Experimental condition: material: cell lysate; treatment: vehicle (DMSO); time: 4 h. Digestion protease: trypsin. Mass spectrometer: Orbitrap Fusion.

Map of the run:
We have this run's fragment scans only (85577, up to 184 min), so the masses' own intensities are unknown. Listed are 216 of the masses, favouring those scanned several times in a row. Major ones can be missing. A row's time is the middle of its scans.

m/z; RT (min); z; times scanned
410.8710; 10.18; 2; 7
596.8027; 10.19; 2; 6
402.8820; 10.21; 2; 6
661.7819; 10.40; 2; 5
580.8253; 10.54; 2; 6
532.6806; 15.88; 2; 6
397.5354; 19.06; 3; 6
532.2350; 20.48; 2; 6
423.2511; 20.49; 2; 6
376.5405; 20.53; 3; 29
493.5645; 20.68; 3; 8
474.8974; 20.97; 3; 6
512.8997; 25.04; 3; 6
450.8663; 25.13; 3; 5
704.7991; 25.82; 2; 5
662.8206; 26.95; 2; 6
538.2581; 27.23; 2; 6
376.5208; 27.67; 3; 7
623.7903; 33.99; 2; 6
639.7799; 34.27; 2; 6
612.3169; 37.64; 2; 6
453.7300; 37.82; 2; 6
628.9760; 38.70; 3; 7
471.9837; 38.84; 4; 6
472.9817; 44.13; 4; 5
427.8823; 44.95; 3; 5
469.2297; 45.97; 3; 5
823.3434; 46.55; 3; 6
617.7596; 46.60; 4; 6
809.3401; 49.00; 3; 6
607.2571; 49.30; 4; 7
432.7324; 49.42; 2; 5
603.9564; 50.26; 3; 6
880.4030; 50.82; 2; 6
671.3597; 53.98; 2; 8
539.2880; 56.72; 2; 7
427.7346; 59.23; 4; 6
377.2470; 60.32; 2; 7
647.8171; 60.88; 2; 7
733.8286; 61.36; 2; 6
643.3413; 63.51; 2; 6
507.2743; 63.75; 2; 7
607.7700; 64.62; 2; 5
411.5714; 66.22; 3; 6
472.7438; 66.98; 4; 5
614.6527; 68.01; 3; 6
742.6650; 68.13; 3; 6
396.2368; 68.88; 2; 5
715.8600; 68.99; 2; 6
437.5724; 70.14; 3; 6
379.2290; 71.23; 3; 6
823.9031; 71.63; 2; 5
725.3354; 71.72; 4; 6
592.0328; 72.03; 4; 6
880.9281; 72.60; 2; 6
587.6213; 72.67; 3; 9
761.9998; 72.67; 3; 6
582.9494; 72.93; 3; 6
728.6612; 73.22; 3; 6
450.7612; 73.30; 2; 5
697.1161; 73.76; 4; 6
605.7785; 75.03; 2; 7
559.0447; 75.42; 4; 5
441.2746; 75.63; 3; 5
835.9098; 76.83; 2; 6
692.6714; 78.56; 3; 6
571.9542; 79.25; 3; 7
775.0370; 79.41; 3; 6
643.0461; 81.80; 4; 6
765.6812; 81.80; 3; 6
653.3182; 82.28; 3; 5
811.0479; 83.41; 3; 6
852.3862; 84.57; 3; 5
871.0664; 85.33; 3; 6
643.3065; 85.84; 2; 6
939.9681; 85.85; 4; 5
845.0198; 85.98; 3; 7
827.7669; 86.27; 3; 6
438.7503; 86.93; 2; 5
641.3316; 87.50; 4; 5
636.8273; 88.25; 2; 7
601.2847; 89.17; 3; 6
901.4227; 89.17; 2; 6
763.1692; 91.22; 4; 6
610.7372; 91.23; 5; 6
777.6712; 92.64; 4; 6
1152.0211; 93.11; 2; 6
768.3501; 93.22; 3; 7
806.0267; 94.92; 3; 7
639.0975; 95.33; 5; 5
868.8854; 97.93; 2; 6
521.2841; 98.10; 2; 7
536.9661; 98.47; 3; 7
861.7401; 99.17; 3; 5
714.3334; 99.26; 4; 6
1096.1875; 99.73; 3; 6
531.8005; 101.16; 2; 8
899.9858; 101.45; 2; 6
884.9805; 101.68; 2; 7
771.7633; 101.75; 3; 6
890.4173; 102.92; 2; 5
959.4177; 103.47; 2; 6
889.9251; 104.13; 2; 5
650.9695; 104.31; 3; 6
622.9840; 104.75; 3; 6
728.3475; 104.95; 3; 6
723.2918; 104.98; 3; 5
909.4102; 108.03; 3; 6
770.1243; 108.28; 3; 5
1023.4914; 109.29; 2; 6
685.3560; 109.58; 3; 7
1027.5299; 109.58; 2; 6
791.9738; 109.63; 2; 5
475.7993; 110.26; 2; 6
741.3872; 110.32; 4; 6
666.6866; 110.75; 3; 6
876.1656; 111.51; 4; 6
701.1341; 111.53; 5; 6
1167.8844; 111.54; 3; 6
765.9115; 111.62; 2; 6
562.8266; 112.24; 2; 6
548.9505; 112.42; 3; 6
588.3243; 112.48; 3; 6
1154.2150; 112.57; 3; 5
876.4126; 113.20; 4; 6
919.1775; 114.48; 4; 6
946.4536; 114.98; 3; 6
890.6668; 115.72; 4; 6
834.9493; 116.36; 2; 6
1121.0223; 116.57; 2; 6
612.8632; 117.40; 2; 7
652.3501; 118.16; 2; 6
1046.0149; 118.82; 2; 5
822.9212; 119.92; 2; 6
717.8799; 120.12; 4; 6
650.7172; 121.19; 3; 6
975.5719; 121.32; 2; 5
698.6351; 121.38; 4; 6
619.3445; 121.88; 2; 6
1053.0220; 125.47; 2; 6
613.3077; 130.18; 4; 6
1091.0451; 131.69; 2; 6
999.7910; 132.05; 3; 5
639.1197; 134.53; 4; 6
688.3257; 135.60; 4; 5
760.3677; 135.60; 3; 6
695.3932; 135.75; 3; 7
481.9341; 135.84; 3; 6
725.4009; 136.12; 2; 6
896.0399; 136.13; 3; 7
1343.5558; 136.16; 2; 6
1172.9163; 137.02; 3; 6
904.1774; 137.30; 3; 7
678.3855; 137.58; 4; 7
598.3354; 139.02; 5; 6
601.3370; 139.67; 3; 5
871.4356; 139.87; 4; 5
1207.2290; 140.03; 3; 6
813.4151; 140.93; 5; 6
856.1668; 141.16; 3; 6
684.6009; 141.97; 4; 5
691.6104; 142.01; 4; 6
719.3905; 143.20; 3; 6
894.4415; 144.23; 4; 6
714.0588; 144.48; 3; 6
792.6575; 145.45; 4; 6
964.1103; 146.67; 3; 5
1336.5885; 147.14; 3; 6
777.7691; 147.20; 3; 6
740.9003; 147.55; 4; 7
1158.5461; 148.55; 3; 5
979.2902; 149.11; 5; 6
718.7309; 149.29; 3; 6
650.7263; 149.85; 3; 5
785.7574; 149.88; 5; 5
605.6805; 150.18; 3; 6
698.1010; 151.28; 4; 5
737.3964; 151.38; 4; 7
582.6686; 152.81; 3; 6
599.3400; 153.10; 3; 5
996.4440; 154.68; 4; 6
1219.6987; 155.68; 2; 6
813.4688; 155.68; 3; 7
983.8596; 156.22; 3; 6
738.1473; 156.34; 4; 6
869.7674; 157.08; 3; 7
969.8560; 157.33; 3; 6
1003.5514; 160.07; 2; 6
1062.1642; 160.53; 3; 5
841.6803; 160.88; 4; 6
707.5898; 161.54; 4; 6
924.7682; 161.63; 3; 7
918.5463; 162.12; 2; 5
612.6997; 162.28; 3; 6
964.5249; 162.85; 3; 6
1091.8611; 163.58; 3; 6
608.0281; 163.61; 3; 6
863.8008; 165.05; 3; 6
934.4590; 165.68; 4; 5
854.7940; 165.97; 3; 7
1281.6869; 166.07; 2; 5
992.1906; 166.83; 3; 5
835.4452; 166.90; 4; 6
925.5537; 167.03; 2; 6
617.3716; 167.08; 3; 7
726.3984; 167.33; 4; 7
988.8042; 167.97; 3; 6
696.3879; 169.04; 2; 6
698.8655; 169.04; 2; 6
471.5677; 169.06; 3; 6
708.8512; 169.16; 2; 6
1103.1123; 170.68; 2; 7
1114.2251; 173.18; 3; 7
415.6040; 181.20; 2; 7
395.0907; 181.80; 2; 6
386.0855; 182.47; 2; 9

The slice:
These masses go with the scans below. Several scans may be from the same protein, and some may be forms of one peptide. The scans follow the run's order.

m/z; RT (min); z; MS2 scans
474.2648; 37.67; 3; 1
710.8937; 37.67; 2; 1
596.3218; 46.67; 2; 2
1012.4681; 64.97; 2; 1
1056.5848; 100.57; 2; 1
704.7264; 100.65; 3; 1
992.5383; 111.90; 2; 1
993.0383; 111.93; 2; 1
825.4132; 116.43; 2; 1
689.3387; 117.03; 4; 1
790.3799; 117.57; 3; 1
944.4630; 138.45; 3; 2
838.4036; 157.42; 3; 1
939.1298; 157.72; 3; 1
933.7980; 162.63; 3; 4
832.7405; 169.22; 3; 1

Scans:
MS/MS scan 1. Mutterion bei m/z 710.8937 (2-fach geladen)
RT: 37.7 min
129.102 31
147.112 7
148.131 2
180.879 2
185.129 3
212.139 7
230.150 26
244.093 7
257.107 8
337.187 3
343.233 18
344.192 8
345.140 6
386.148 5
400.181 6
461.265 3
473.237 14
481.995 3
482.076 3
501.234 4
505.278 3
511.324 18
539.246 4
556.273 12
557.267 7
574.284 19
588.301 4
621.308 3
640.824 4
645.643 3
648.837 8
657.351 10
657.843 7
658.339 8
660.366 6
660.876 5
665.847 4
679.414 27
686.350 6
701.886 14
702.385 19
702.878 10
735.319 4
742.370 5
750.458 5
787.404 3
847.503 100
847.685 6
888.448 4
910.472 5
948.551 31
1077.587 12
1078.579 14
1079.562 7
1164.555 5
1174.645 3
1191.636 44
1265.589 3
Explained peaks: [(147.112, "y1+ +K"), (343.233, "y3+ +PV"), (511.324, "y5+ +PA"), (679.414, "y7+ +PA"), (750.458, "y8+ +A"), (847.503, "y9+ +P"), (948.551, "y10+ +T"), (1077.587, "y11+ +E"), (1191.636, "y12+ +N"), (660.366, "y13++ +K"), (230.150, "b2+ +TK"), (344.192, "b3+ +N"), (473.237, "b4+ +E"), (574.284, "b5+ +T"), (742.370, "b7+ +PA"), (910.472, "b9+ +PA"), (588.301, "b12++ +PAP"), (129.102, "y1-H2O+"), (212.139, "b2-H2O+"), (556.273, "b5-H2O+"), (701.886, "precursor-H2O++"), (702.385, "precursor-NH3++"), (244.093, "internal-NE"), (337.187, "internal-PAPA"), (345.140, "internal-NET"), (505.278, "internal-PAPAPA")]
Proposed peptide: TKNETPAPAPAPVK - 99%
From: OadG family protein (WMQ36_28290, A0ABV1DES6, Enterocloster hominis)

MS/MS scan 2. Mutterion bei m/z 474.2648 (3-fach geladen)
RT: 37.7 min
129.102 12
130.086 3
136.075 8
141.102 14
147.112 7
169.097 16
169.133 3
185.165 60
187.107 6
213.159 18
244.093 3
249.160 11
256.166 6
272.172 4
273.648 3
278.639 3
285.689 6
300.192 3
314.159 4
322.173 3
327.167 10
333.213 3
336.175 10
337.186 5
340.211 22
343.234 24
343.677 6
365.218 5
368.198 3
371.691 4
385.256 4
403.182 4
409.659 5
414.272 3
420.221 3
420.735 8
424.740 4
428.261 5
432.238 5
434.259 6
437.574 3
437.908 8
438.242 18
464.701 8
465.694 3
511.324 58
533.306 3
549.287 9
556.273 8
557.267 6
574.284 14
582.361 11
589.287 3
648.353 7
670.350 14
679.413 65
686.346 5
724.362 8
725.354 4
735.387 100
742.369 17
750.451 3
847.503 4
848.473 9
Same neutral mass as scan 1, in a different charge state and at about the same time. Shared peaks include that scan's b5+, b7+, y1+, y3+, y5+, y7+, y8+ and y9+.
Explained peaks: [(147.112, "y1+ +K"), (343.234, "y3+ +PV"), (414.272, "y4+ +A"), (511.324, "y5+ +P"), (256.166, "y5++"), (582.361, "y6+ +A"), (679.413, "y7+ +P"), (340.211, "y7++"), (750.451, "y8+ +A"), (847.503, "y9+ +P"), (574.284, "b5+"), (336.175, "b6++ +P"), (742.369, "b7+ +A"), (371.691, "b7++"), (420.221, "b8++ +P"), (129.102, "y1-H2O+"), (130.086, "y1-NH3+"), (327.167, "b3-NH3+"), (556.273, "b5-H2O+"), (278.639, "b5-H2O++"), (724.362, "b7-H2O+"), (725.354, "b7-NH3+"), (141.102, "internal-PA-CO"), (169.097, "internal-PA"), (244.093, "internal-NE"), (337.186, "internal-PAPA"), (365.218, "internal-PAPV"), (533.306, "internal-PAPAPV")]
Proposed peptide: TKNETPAPAPAPVK - 99%
From: OadG family protein (WMQ36_28290, A0ABV1DES6, Enterocloster hominis)

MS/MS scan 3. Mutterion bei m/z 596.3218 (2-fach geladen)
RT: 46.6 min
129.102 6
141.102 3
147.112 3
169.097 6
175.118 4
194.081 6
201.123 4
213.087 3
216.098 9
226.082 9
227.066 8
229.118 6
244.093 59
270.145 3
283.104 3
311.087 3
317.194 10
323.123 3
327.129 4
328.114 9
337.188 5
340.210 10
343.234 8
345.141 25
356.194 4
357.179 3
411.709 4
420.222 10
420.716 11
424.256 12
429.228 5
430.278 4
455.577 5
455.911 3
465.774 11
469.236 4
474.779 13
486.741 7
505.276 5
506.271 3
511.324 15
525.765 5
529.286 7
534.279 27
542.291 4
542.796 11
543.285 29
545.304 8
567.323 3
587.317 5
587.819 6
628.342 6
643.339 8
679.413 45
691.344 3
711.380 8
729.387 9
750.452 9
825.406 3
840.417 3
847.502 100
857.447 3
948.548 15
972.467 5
Relative to scan 2, this peptide measures about 229.14 Da lighter. Recurring here: scan 2's y1+, y3+, y5+, y7+, y7++, y8+ and y9+. Shifted by that mass: that scan's b5+ to 345.141 (b3+ here).
Explained peaks: [(147.112, "y1+ +K"), (343.234, "y3+ +PV"), (511.324, "y5+ +PA"), (679.413, "y7+ +PA"), (340.210, "y7++"), (750.452, "y8+ +A"), (847.502, "y9+ +P"), (424.256, "y9++"), (948.548, "y10+ +T"), (474.779, "y10++"), (244.093, "b2+ +NE"), (345.141, "b3+ +T"), (129.102, "y1-H2O+"), (465.774, "y10-H2O++"), (226.082, "b2-H2O+"), (227.066, "b2-NH3+"), (327.129, "b3-H2O+"), (328.114, "b3-NH3+"), (216.098, "a2+"), (587.317, "precursor-H2O++"), (141.102, "internal-PA-CO"), (169.097, "internal-PA"), (270.145, "internal-TPA"), (337.188, "internal-PAPA"), (505.276, "internal-PAPAPA"), (587.819, "precursor-H2O++ M+1")]
Proposed peptide: NETPAPAPAPVK - 99%
From: OadG family protein (WMQ36_28290, A0ABV1DES6, Enterocloster hominis)

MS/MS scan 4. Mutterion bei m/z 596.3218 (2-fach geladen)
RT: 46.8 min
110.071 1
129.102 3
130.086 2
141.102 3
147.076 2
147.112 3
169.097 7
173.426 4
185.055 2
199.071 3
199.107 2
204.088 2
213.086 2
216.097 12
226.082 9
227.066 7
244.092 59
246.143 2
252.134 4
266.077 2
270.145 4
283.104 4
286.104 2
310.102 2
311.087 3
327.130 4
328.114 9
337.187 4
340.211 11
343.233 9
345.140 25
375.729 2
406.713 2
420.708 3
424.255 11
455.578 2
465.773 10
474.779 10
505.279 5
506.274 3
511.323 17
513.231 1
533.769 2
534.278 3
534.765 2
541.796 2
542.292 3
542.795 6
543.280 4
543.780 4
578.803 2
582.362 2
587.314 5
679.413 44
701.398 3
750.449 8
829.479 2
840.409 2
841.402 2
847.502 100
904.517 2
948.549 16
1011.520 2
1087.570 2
The same precursor as scan 3 and at about the same time. Shared peaks include that scan's y5+, y7+, y7++, y8+, y9+, y9++, y10+ and y10++.
Explained peaks: [(147.112, "y1+ +K"), (343.233, "y3+ +PV"), (511.323, "y5+ +PA"), (582.362, "y6+ +A"), (679.413, "y7+ +P"), (340.211, "y7++"), (750.449, "y8+ +A"), (375.729, "y8++"), (847.502, "y9+ +P"), (424.255, "y9++"), (948.549, "y10+ +T"), (474.779, "y10++"), (244.092, "b2+ +NE"), (345.140, "b3+ +T"), (513.231, "b5+ +PA"), (129.102, "y1-H2O+"), (130.086, "y1-NH3+"), (465.773, "y10-H2O++"), (226.082, "b2-H2O+"), (227.066, "b2-NH3+"), (327.130, "b3-H2O+"), (328.114, "b3-NH3+"), (216.097, "a2+"), (587.314, "precursor-H2O++"), (141.102, "internal-PA-CO"), (169.097, "internal-PA"), (199.107, "internal-TP"), (252.134, "internal-TPA-H2O"), (270.145, "internal-TPA"), (337.187, "internal-PAPA"), (505.279, "internal-PAPAPA")]
Proposed peptide: NETPAPAPAPVK - 99%
From: OadG family protein (WMQ36_28290, A0ABV1DES6, Enterocloster hominis)

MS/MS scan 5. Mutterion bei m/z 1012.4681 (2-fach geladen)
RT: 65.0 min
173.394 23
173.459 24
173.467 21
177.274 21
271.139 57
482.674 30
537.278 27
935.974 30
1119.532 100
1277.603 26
Explained peaks: [(1119.532, "y10+"), (1277.603, "y12+ +GT"), (271.139, "b3+ +AAQ")]
Proposed peptide: AAQISM(ox)EGTPVDENM(ox)AISK - 60%
From: OadG family protein (WMQ36_28290, A0ABV1DES6, Enterocloster hominis), if the peptide is right

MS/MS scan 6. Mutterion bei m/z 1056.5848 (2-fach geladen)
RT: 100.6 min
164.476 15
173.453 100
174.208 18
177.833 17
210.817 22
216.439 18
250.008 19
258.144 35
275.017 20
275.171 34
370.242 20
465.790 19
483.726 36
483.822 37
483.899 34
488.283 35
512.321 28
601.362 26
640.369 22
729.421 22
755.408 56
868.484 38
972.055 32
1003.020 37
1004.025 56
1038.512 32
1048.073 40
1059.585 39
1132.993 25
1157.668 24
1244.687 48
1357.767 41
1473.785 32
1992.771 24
Explained peaks: [(275.171, "y2+ +QK"), (488.283, "y4+ +NV"), (601.362, "y5+ +L"), (729.421, "y6+ +Q"), (1157.668, "y10+"), (1244.687, "y11+ +S"), (1357.767, "y12+ +L"), (370.242, "b3+ +KIQ"), (512.321, "b5+ +AA"), (640.369, "b6+ +Q"), (755.408, "b7+ +D"), (868.484, "b8+ +L"), (258.144, "y2-NH3+"), (1048.073, "precursor-NH3++")]
Proposed peptide: KIQAAQDLSVSLEQLNVQK - 99%
From: OadG family protein (WMQ36_28290, A0ABV1DES6, Enterocloster hominis)

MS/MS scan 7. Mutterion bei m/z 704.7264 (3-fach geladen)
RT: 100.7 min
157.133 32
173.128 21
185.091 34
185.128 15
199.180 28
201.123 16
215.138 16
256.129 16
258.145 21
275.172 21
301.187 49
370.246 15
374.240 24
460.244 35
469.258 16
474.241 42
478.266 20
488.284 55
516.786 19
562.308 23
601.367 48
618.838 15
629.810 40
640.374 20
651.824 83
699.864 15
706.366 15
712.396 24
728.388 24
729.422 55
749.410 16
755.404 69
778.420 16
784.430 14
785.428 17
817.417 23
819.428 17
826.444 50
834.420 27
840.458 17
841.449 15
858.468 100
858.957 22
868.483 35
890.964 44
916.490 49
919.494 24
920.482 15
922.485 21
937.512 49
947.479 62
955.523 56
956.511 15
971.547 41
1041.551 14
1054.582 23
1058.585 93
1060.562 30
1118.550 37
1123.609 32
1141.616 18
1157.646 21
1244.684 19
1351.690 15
The same neutral mass as scan 6, at another charge and at about the same time. The peaks in common include scan 6's b7+, b8+, y2+, y4+, y5+, y6+, y10+ and y11+.
Explained peaks: [(275.172, "y2+ +QK"), (374.240, "y3+ +V"), (488.284, "y4+ +N"), (601.367, "y5+ +L"), (301.187, "y5++"), (729.422, "y6+ +Q"), (858.468, "y7+ +E"), (971.547, "y8+ +L"), (1058.585, "y9+ +S"), (1157.646, "y10+ +V"), (1244.684, "y11+ +S"), (370.246, "b3+ +KIQ"), (640.374, "b6+ +AAQ"), (755.404, "b7+ +D"), (868.483, "b8+ +L"), (955.523, "b9+ +S"), (478.266, "b9++"), (1054.582, "b10+ +V"), (1141.616, "b11+ +S"), (919.494, "b17++"), (258.145, "y2-NH3+"), (712.396, "y6-NH3+"), (840.458, "y7-H2O+"), (841.449, "y7-NH3+"), (1041.551, "y9-NH3+"), (728.388, "y13-NH3++"), (937.512, "b9-H2O+"), (469.258, "b9-H2O++"), (1123.609, "b11-H2O+"), (562.308, "b11-H2O++"), (173.128, "internal-LS-CO"), (201.123, "internal-LS")]
Proposed peptide: KIQAAQDLSVSLEQLNVQK - 99%
From: OadG family protein (WMQ36_28290, A0ABV1DES6, Enterocloster hominis)

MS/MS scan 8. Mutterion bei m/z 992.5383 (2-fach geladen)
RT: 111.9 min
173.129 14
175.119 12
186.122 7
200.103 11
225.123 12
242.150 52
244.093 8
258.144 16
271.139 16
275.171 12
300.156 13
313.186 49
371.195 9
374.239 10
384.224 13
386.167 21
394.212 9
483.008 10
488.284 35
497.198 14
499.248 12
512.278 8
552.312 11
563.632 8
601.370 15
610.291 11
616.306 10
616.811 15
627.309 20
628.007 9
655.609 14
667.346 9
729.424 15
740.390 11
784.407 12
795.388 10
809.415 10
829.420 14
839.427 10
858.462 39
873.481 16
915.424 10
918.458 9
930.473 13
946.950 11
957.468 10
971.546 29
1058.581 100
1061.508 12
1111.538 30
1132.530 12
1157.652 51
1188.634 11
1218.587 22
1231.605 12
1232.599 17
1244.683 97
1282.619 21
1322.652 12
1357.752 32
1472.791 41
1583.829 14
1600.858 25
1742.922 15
Compared with scan 6, this peptide measures about 128.09 Da lighter. The peaks in common include scan 6's y2+, y4+, y5+, y6+, y10+ and y11+. Moved by the same mass: scan 6's b3+ to 242.150 (b2+ here), b5+ to 384.224 (b4+ here), b6+ to 512.278 (b5+ here), b7+ to 627.309 (b6+ here), b8+ to 740.390 (b7+ here).
Explained peaks: [(275.171, "y2+ +QK"), (374.239, "y3+ +V"), (488.284, "y4+ +N"), (601.370, "y5+ +L"), (729.424, "y6+ +Q"), (858.462, "y7+ +E"), (971.546, "y8+ +L"), (1058.581, "y9+ +S"), (1157.652, "y10+ +V"), (1244.683, "y11+ +S"), (1472.791, "y13+ +DL"), (1600.858, "y14+ +Q"), (1742.922, "y16+ +AA"), (242.150, "b2+ +IQ"), (313.186, "b3+ +A"), (384.224, "b4+ +A"), (512.278, "b5+ +Q"), (627.309, "b6+ +D"), (740.390, "b7+ +L"), (258.144, "y2-NH3+"), (1583.829, "y14-NH3+"), (225.123, "b2-NH3+"), (809.415, "b8-H2O+"), (200.103, "internal-QA"), (244.093, "internal-QD"), (271.139, "internal-QAA"), (371.195, "internal-LEQ"), (386.167, "internal-AAQD")]
Proposed peptide: IQAAQDLSVSLEQLNVQK - 99%
From: OadG family protein (WMQ36_28290, A0ABV1DES6, Enterocloster hominis)

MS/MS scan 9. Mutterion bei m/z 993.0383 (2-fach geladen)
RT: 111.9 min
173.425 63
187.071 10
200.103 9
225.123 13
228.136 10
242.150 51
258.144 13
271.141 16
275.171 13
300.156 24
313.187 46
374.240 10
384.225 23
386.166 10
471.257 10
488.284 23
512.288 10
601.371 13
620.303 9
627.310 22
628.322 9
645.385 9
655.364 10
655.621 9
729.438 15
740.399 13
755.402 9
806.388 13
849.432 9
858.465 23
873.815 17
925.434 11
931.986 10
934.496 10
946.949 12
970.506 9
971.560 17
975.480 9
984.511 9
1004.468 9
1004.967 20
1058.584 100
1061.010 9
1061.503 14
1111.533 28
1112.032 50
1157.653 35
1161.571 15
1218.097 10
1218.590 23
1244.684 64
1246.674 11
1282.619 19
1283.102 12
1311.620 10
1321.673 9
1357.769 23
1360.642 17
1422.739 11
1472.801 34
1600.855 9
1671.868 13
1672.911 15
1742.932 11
Explained peaks: [(275.171, "y2+ +QK"), (374.240, "y3+ +V"), (488.284, "y4+ +N"), (601.371, "y5+ +L"), (858.465, "y7+ +EQ"), (971.560, "y8+ +L"), (1058.584, "y9+ +S"), (1157.653, "y10+ +V"), (1244.684, "y11+ +S"), (1357.769, "y12+ +L"), (1472.801, "y13+ +D"), (1600.855, "y14+ +Q"), (1742.932, "y16+ +AA"), (242.150, "b2+ +IQ"), (313.187, "b3+ +A"), (384.225, "b4+ +A"), (512.288, "b5+ +Q"), (627.310, "b6+ +D"), (740.399, "b7+ +L"), (258.144, "y2-NH3+"), (471.257, "y4-NH3+"), (225.123, "b2-NH3+"), (200.103, "internal-QA"), (228.136, "internal-LN"), (271.141, "internal-QAA"), (386.166, "internal-AAQD")]
Proposed peptide: IQAAQDLSVSLEQLNVQK with an M+1 precursor - 99%
From: OadG family protein (WMQ36_28290, A0ABV1DES6, Enterocloster hominis)

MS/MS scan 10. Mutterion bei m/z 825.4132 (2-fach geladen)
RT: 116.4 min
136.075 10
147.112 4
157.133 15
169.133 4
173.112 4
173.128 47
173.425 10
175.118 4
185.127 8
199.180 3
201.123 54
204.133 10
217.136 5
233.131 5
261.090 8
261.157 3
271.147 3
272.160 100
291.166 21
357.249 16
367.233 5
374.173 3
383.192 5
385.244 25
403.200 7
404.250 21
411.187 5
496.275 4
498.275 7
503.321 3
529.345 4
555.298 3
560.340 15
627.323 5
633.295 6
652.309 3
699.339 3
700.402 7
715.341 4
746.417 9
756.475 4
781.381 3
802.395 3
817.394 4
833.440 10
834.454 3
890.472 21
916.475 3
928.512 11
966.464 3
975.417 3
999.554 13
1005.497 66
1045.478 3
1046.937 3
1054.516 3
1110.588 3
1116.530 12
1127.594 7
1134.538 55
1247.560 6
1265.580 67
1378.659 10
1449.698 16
Explained peaks: [(147.112, "y1+ +K"), (204.133, "y2+ +G"), (291.166, "y3+ +S"), (404.250, "y4+ +L"), (503.321, "y5+ +V"), (560.340, "y6+ +G"), (746.417, "y7+ +W"), (833.440, "y8+ +S"), (890.472, "y9+ +G"), (1005.497, "y10+ +N(deam)"), (1134.538, "y11+ +E"), (1265.580, "y12+ +M"), (633.295, "y12++"), (1378.659, "y13+ +I"), (1449.698, "y14+ +A"), (201.123, "b2+ +TV"), (272.160, "b3+ +A"), (385.244, "b4+ +I"), (1116.530, "y11-H2O+"), (1247.560, "y12-H2O+"), (367.233, "b4-H2O+"), (498.275, "b5-H2O+"), (627.323, "b6-H2O+"), (173.128, "a2+"), (357.249, "a4+"), (157.133, "internal-AI-CO"), (185.127, "internal-AI"), (261.090, "internal-ME"), (374.173, "internal-IME")]
Proposed peptide: TVAIMEN(deam)GSWGVLSGK - 99%
From: Flavorubredoxin (ABID13_000168, A0A3E2VFB8, Enterocloster citroniae)

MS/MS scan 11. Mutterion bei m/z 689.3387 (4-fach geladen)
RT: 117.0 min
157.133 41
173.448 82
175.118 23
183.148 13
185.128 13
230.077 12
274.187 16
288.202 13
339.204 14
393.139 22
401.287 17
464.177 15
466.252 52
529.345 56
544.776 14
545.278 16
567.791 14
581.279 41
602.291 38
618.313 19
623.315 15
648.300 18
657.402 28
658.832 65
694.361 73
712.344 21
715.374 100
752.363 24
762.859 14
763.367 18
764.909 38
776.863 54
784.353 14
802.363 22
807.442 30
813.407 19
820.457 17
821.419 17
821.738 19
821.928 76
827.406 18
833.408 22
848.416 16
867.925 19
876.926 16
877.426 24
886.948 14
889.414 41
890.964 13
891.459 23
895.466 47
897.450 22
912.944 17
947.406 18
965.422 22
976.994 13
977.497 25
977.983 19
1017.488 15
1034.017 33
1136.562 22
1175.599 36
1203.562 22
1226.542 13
Explained peaks: [(175.118, "y1+ +R"), (274.187, "y2+ +V"), (623.315, "y5+ +YGE"), (752.363, "y6+ +E"), (889.414, "y7+ +H"), (544.776, "y9++ +AK"), (1203.562, "y10+ +D"), (602.291, "y10++"), (658.832, "y11++ +I"), (715.374, "y12++ +L"), (764.909, "y13++ +V"), (821.928, "y14++ +N"), (895.466, "y15++ +F"), (976.994, "y16++ +Y"), (1034.017, "y17++ +N"), (802.363, "b8+"), (965.422, "b9+ +Y"), (1226.542, "b11+ +FN"), (813.407, "y14-NH3++"), (886.948, "y15-NH3++"), (784.353, "b8-H2O+"), (947.406, "b9-H2O+"), (545.278, "y9++ M+1"), (977.497, "y16++ M+1")]
Proposed peptide: VGTEDSVNYFNVLIDAKHEYGEVR - 99%
From: OadG family protein (WMQ36_28290, A0ABV1DES6, Enterocloster hominis)

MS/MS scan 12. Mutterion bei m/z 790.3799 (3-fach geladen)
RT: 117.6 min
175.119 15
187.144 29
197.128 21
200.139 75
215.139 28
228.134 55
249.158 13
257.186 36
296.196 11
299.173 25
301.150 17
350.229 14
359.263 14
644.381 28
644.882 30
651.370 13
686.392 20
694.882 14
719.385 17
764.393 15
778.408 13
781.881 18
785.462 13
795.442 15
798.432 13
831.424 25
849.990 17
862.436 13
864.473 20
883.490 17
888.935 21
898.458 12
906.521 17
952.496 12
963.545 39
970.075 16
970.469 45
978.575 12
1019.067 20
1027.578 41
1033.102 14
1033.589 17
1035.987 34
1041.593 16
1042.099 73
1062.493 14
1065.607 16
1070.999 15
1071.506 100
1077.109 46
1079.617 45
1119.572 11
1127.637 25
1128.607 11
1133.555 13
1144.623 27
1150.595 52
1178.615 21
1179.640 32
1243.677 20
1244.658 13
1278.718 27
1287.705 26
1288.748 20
Explained peaks: [(175.119, "y1+ +R"), (1150.595, "y10+"), (781.881, "y14++"), (831.424, "y15++ +V"), (888.935, "y16++ +D"), (970.469, "y17++ +Y"), (1035.987, "y18++ +M"), (1071.506, "y19++ +A"), (228.134, "b2+ +NI"), (299.173, "b3+ +A"), (1133.555, "y10-NH3+"), (1062.493, "y19-H2O++"), (200.139, "a2+")]
Proposed peptide: NIAMYDVSSTHPSIMISEAFR - 90%
From: Flavorubredoxin (ABID13_000168, A0A3E2VFB8, Enterocloster citroniae)

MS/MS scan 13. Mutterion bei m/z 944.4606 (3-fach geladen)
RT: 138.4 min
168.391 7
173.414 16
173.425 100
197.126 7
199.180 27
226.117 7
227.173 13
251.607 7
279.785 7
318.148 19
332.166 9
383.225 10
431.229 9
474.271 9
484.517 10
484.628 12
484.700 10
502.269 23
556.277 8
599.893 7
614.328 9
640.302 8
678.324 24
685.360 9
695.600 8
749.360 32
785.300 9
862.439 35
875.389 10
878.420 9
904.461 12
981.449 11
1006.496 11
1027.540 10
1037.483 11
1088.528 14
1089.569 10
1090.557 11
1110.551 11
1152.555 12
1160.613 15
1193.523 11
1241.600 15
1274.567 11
Explained peaks: [(474.271, "y4+"), (678.324, "y6+ +GM(ox)"), (749.360, "y7+ +A"), (862.439, "y8+ +L"), (1089.569, "y10+ +NI"), (1160.613, "y11+ +A"), (318.148, "b3+ +AVM(ox)"), (431.229, "b4+ +I"), (502.269, "b5+ +A"), (614.328, "y6-CH4SO+"), (685.360, "y7-CH4SO+"), (904.461, "b9-H2O+"), (332.166, "internal-M(ox)IA")]
Proposed peptide: AVM(ox)IAYGSIYGNTENAANILAGM(ox)LADR - 90%
From: Flavorubredoxin (ABID13_000168, A0A3E2VFB8, Enterocloster citroniae)

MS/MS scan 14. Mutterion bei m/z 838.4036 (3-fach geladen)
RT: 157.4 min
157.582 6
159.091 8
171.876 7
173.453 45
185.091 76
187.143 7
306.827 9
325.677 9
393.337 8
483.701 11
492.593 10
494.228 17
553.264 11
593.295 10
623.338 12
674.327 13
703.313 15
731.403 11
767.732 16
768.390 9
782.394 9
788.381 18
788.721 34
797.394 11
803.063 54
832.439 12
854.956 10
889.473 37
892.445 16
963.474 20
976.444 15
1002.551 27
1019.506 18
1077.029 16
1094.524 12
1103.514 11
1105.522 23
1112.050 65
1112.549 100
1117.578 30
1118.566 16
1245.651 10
Explained peaks: [(494.228, "y4+"), (593.295, "y5+ +V"), (892.445, "y8+ +DAI"), (963.474, "y9+ +A"), (1094.524, "y10+ +M"), (1105.522, "b10+"), (553.264, "b10++"), (674.327, "b12++ +LE")]
Proposed peptide: SSLKDVQM(ox)AELEAMADAIVESMK with an M+1 precursor - 90%
From: Flavorubredoxin (ABID13_000168, A0A3E2VFB8, Enterocloster citroniae)

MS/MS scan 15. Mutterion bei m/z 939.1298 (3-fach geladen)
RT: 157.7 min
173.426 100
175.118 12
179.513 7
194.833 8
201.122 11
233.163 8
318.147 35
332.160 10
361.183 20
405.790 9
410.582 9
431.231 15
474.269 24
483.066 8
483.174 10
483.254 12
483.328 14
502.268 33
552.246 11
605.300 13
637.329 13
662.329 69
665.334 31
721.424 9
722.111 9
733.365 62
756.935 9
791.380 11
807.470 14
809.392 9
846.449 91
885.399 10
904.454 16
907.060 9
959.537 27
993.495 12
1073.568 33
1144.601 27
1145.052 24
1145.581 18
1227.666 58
Compared with scan 13, this peptide measures about 15.99 Da lighter. The peaks in common include that scan's b3+, b4+, b5+ and y4+. Moved by the same mass: scan 13's y6+ to 662.329, y7+ to 733.365, y8+ to 846.449, y10+ to 1073.568, y11+ to 1144.601.
Explained peaks: [(175.118, "y1+ +R"), (361.183, "y3+ +AD"), (474.269, "y4+ +L"), (605.300, "y5+ +M"), (662.329, "y6+ +G"), (733.365, "y7+ +A"), (846.449, "y8+ +L"), (959.537, "y9+ +I"), (1073.568, "y10+ +N"), (1144.601, "y11+ +A"), (318.147, "b3+ +AVM(ox)"), (431.231, "b4+ +I"), (502.268, "b5+ +A"), (665.334, "b6+ +Y"), (809.392, "b8+ +GS"), (791.380, "b8-H2O+"), (904.454, "b9-H2O+"), (201.122, "internal-SI")]
Proposed peptide: AVM(ox)IAYGSIYGNTENAANILAGMLADR - 99%
From: Flavorubredoxin (ABID13_000168, A0A3E2VFB8, Enterocloster citroniae)

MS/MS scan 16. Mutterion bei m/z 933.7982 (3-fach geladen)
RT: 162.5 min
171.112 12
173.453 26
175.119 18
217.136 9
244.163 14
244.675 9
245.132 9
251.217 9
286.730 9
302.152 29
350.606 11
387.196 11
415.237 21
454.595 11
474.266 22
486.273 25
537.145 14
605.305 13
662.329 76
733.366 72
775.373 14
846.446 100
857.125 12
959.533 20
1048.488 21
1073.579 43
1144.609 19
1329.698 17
Compared with scan 15, this peptide measures about 15.99 Da lighter. Recurring here: scan 15's y4+, y5+, y6+, y7+, y8+, y9+, y10+ and y11+. Shifted by that mass: that scan's b3+ to 302.152, b4+ to 415.237, b5+ to 486.273.
Explained peaks: [(175.119, "y1+ +R"), (474.266, "y4+ +LAD"), (605.305, "y5+ +M"), (662.329, "y6+ +G"), (733.366, "y7+ +A"), (846.446, "y8+ +L"), (959.533, "y9+ +I"), (1073.579, "y10+ +N"), (1144.609, "y11+ +A"), (1329.698, "y13+ +NA"), (171.112, "b2+ +AV"), (302.152, "b3+ +M"), (415.237, "b4+ +I"), (486.273, "b5+ +A"), (775.373, "b8-H2O+"), (217.136, "internal-MI-CO"), (245.132, "internal-MI")]
Proposed peptide: AVMIAYGSIYGNTENAANILAGMLADR - 99%
From: Flavorubredoxin (ABID13_000168, A0A3E2VFB8, Enterocloster citroniae)

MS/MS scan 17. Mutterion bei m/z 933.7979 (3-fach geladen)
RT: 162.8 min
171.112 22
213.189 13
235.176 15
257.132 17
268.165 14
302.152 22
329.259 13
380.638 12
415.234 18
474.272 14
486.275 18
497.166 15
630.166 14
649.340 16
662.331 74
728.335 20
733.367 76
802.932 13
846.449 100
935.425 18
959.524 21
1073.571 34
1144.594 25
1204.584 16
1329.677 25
Same precursor as scan 16 and at about the same time. Shared peaks include that scan's y4+, y6+, y7+, y8+, y9+, y10+, y11+ and y13+.
Explained peaks: [(474.272, "y4+"), (662.331, "y6+ +GM"), (733.367, "y7+ +A"), (846.449, "y8+ +L"), (959.524, "y9+ +I"), (1073.571, "y10+ +N"), (1144.594, "y11+ +A"), (1329.677, "y13+ +NA"), (171.112, "b2+ +AV"), (302.152, "b3+ +M"), (415.234, "b4+ +I"), (486.275, "b5+ +A"), (649.340, "b6+ +Y")]
Proposed peptide: AVMIAYGSIYGNTENAANILAGMLADR - 99%
From: Flavorubredoxin (ABID13_000168, A0A3E2VFB8, Enterocloster citroniae)

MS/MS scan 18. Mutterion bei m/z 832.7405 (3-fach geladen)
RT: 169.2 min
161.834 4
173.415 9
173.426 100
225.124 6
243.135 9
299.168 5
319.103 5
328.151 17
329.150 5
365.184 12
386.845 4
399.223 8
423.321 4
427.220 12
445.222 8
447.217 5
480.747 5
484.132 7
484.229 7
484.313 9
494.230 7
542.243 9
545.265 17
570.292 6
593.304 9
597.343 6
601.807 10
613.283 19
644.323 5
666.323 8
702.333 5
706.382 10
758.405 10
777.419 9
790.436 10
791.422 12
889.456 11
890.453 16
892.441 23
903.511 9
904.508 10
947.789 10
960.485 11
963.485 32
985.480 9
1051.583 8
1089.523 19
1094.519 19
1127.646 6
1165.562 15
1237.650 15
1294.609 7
Explained peaks: [(365.184, "y3+ +SMK"), (494.230, "y4+ +E"), (593.304, "y5+ +V"), (706.382, "y6+ +I"), (777.419, "y7+ +A"), (892.441, "y8+ +D"), (963.485, "y9+ +A"), (1094.519, "y10+ +M"), (1165.562, "y11+ +A"), (1294.609, "y12+ +E"), (758.405, "b7+"), (889.456, "b8+ +M"), (445.222, "b8++"), (960.485, "b9+ +A"), (480.747, "b9++"), (1089.523, "b10+ +E"), (545.265, "b10++"), (601.807, "b11++ +L"), (666.323, "b12++ +E"), (399.223, "b4-NH3+"), (225.124, "internal-EL-H2O"), (243.135, "internal-EL")]
Proposed peptide: SSLKDVQMAELEAMADAIVESMK - 99%
From: Flavorubredoxin (ABID13_000168, A0A3E2VFB8, Enterocloster citroniae)

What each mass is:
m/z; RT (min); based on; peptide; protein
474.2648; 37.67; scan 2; TKNETPAPAPAPVK; OadG family protein (A0ABV1DES6)
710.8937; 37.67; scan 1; TKNETPAPAPAPVK; OadG family protein (A0ABV1DES6)
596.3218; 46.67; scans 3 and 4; NETPAPAPAPVK; OadG family protein (A0ABV1DES6)
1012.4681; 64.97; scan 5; AAQISM(ox)EGTPVDENM(ox)AISK (uncertain); OadG family protein (A0ABV1DES6), if the peptide is right
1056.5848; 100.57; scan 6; KIQAAQDLSVSLEQLNVQK; OadG family protein (A0ABV1DES6)
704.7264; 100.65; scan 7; KIQAAQDLSVSLEQLNVQK; OadG family protein (A0ABV1DES6)
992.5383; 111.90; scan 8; IQAAQDLSVSLEQLNVQK; OadG family protein (A0ABV1DES6)
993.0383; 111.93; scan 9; IQAAQDLSVSLEQLNVQK with an M+1 precursor; OadG family protein (A0ABV1DES6)
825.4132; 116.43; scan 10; TVAIMEN(deam)GSWGVLSGK; Flavorubredoxin (A0A3E2VFB8)
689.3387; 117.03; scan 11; VGTEDSVNYFNVLIDAKHEYGEVR; OadG family protein (A0ABV1DES6)
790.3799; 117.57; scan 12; NIAMYDVSSTHPSIMISEAFR; Flavorubredoxin (A0A3E2VFB8)
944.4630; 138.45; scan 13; AVM(ox)IAYGSIYGNTENAANILAGM(ox)LADR; Flavorubredoxin (A0A3E2VFB8)
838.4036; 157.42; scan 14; SSLKDVQM(ox)AELEAMADAIVESMK with an M+1 precursor; Flavorubredoxin (A0A3E2VFB8)
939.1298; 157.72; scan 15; AVM(ox)IAYGSIYGNTENAANILAGMLADR; Flavorubredoxin (A0A3E2VFB8)
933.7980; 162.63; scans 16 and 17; AVMIAYGSIYGNTENAANILAGMLADR; Flavorubredoxin (A0A3E2VFB8)
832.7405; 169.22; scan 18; SSLKDVQMAELEAMADAIVESMK; Flavorubredoxin (A0A3E2VFB8)

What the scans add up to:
- Scans 1, 2, 3, 4, 6, 7, 8, 9 and 11: 5 peptides of OadG family protein (WMQ36_28290, A0ABV1DES6, Enterocloster hominis). These scans cover residues 54-72, 78-101 and 205-218 of its 272 residues. Scan 5 may belong here too.
- Scans 10, 12, 13, 14, 15, 16, 17 and 18: 4 peptides of Flavorubredoxin (ABID13_000168, A0A3E2VFB8, Enterocloster citroniae). These scans cover residues 255-281, 285-305, 340-355 and 378-400 of its 400 residues.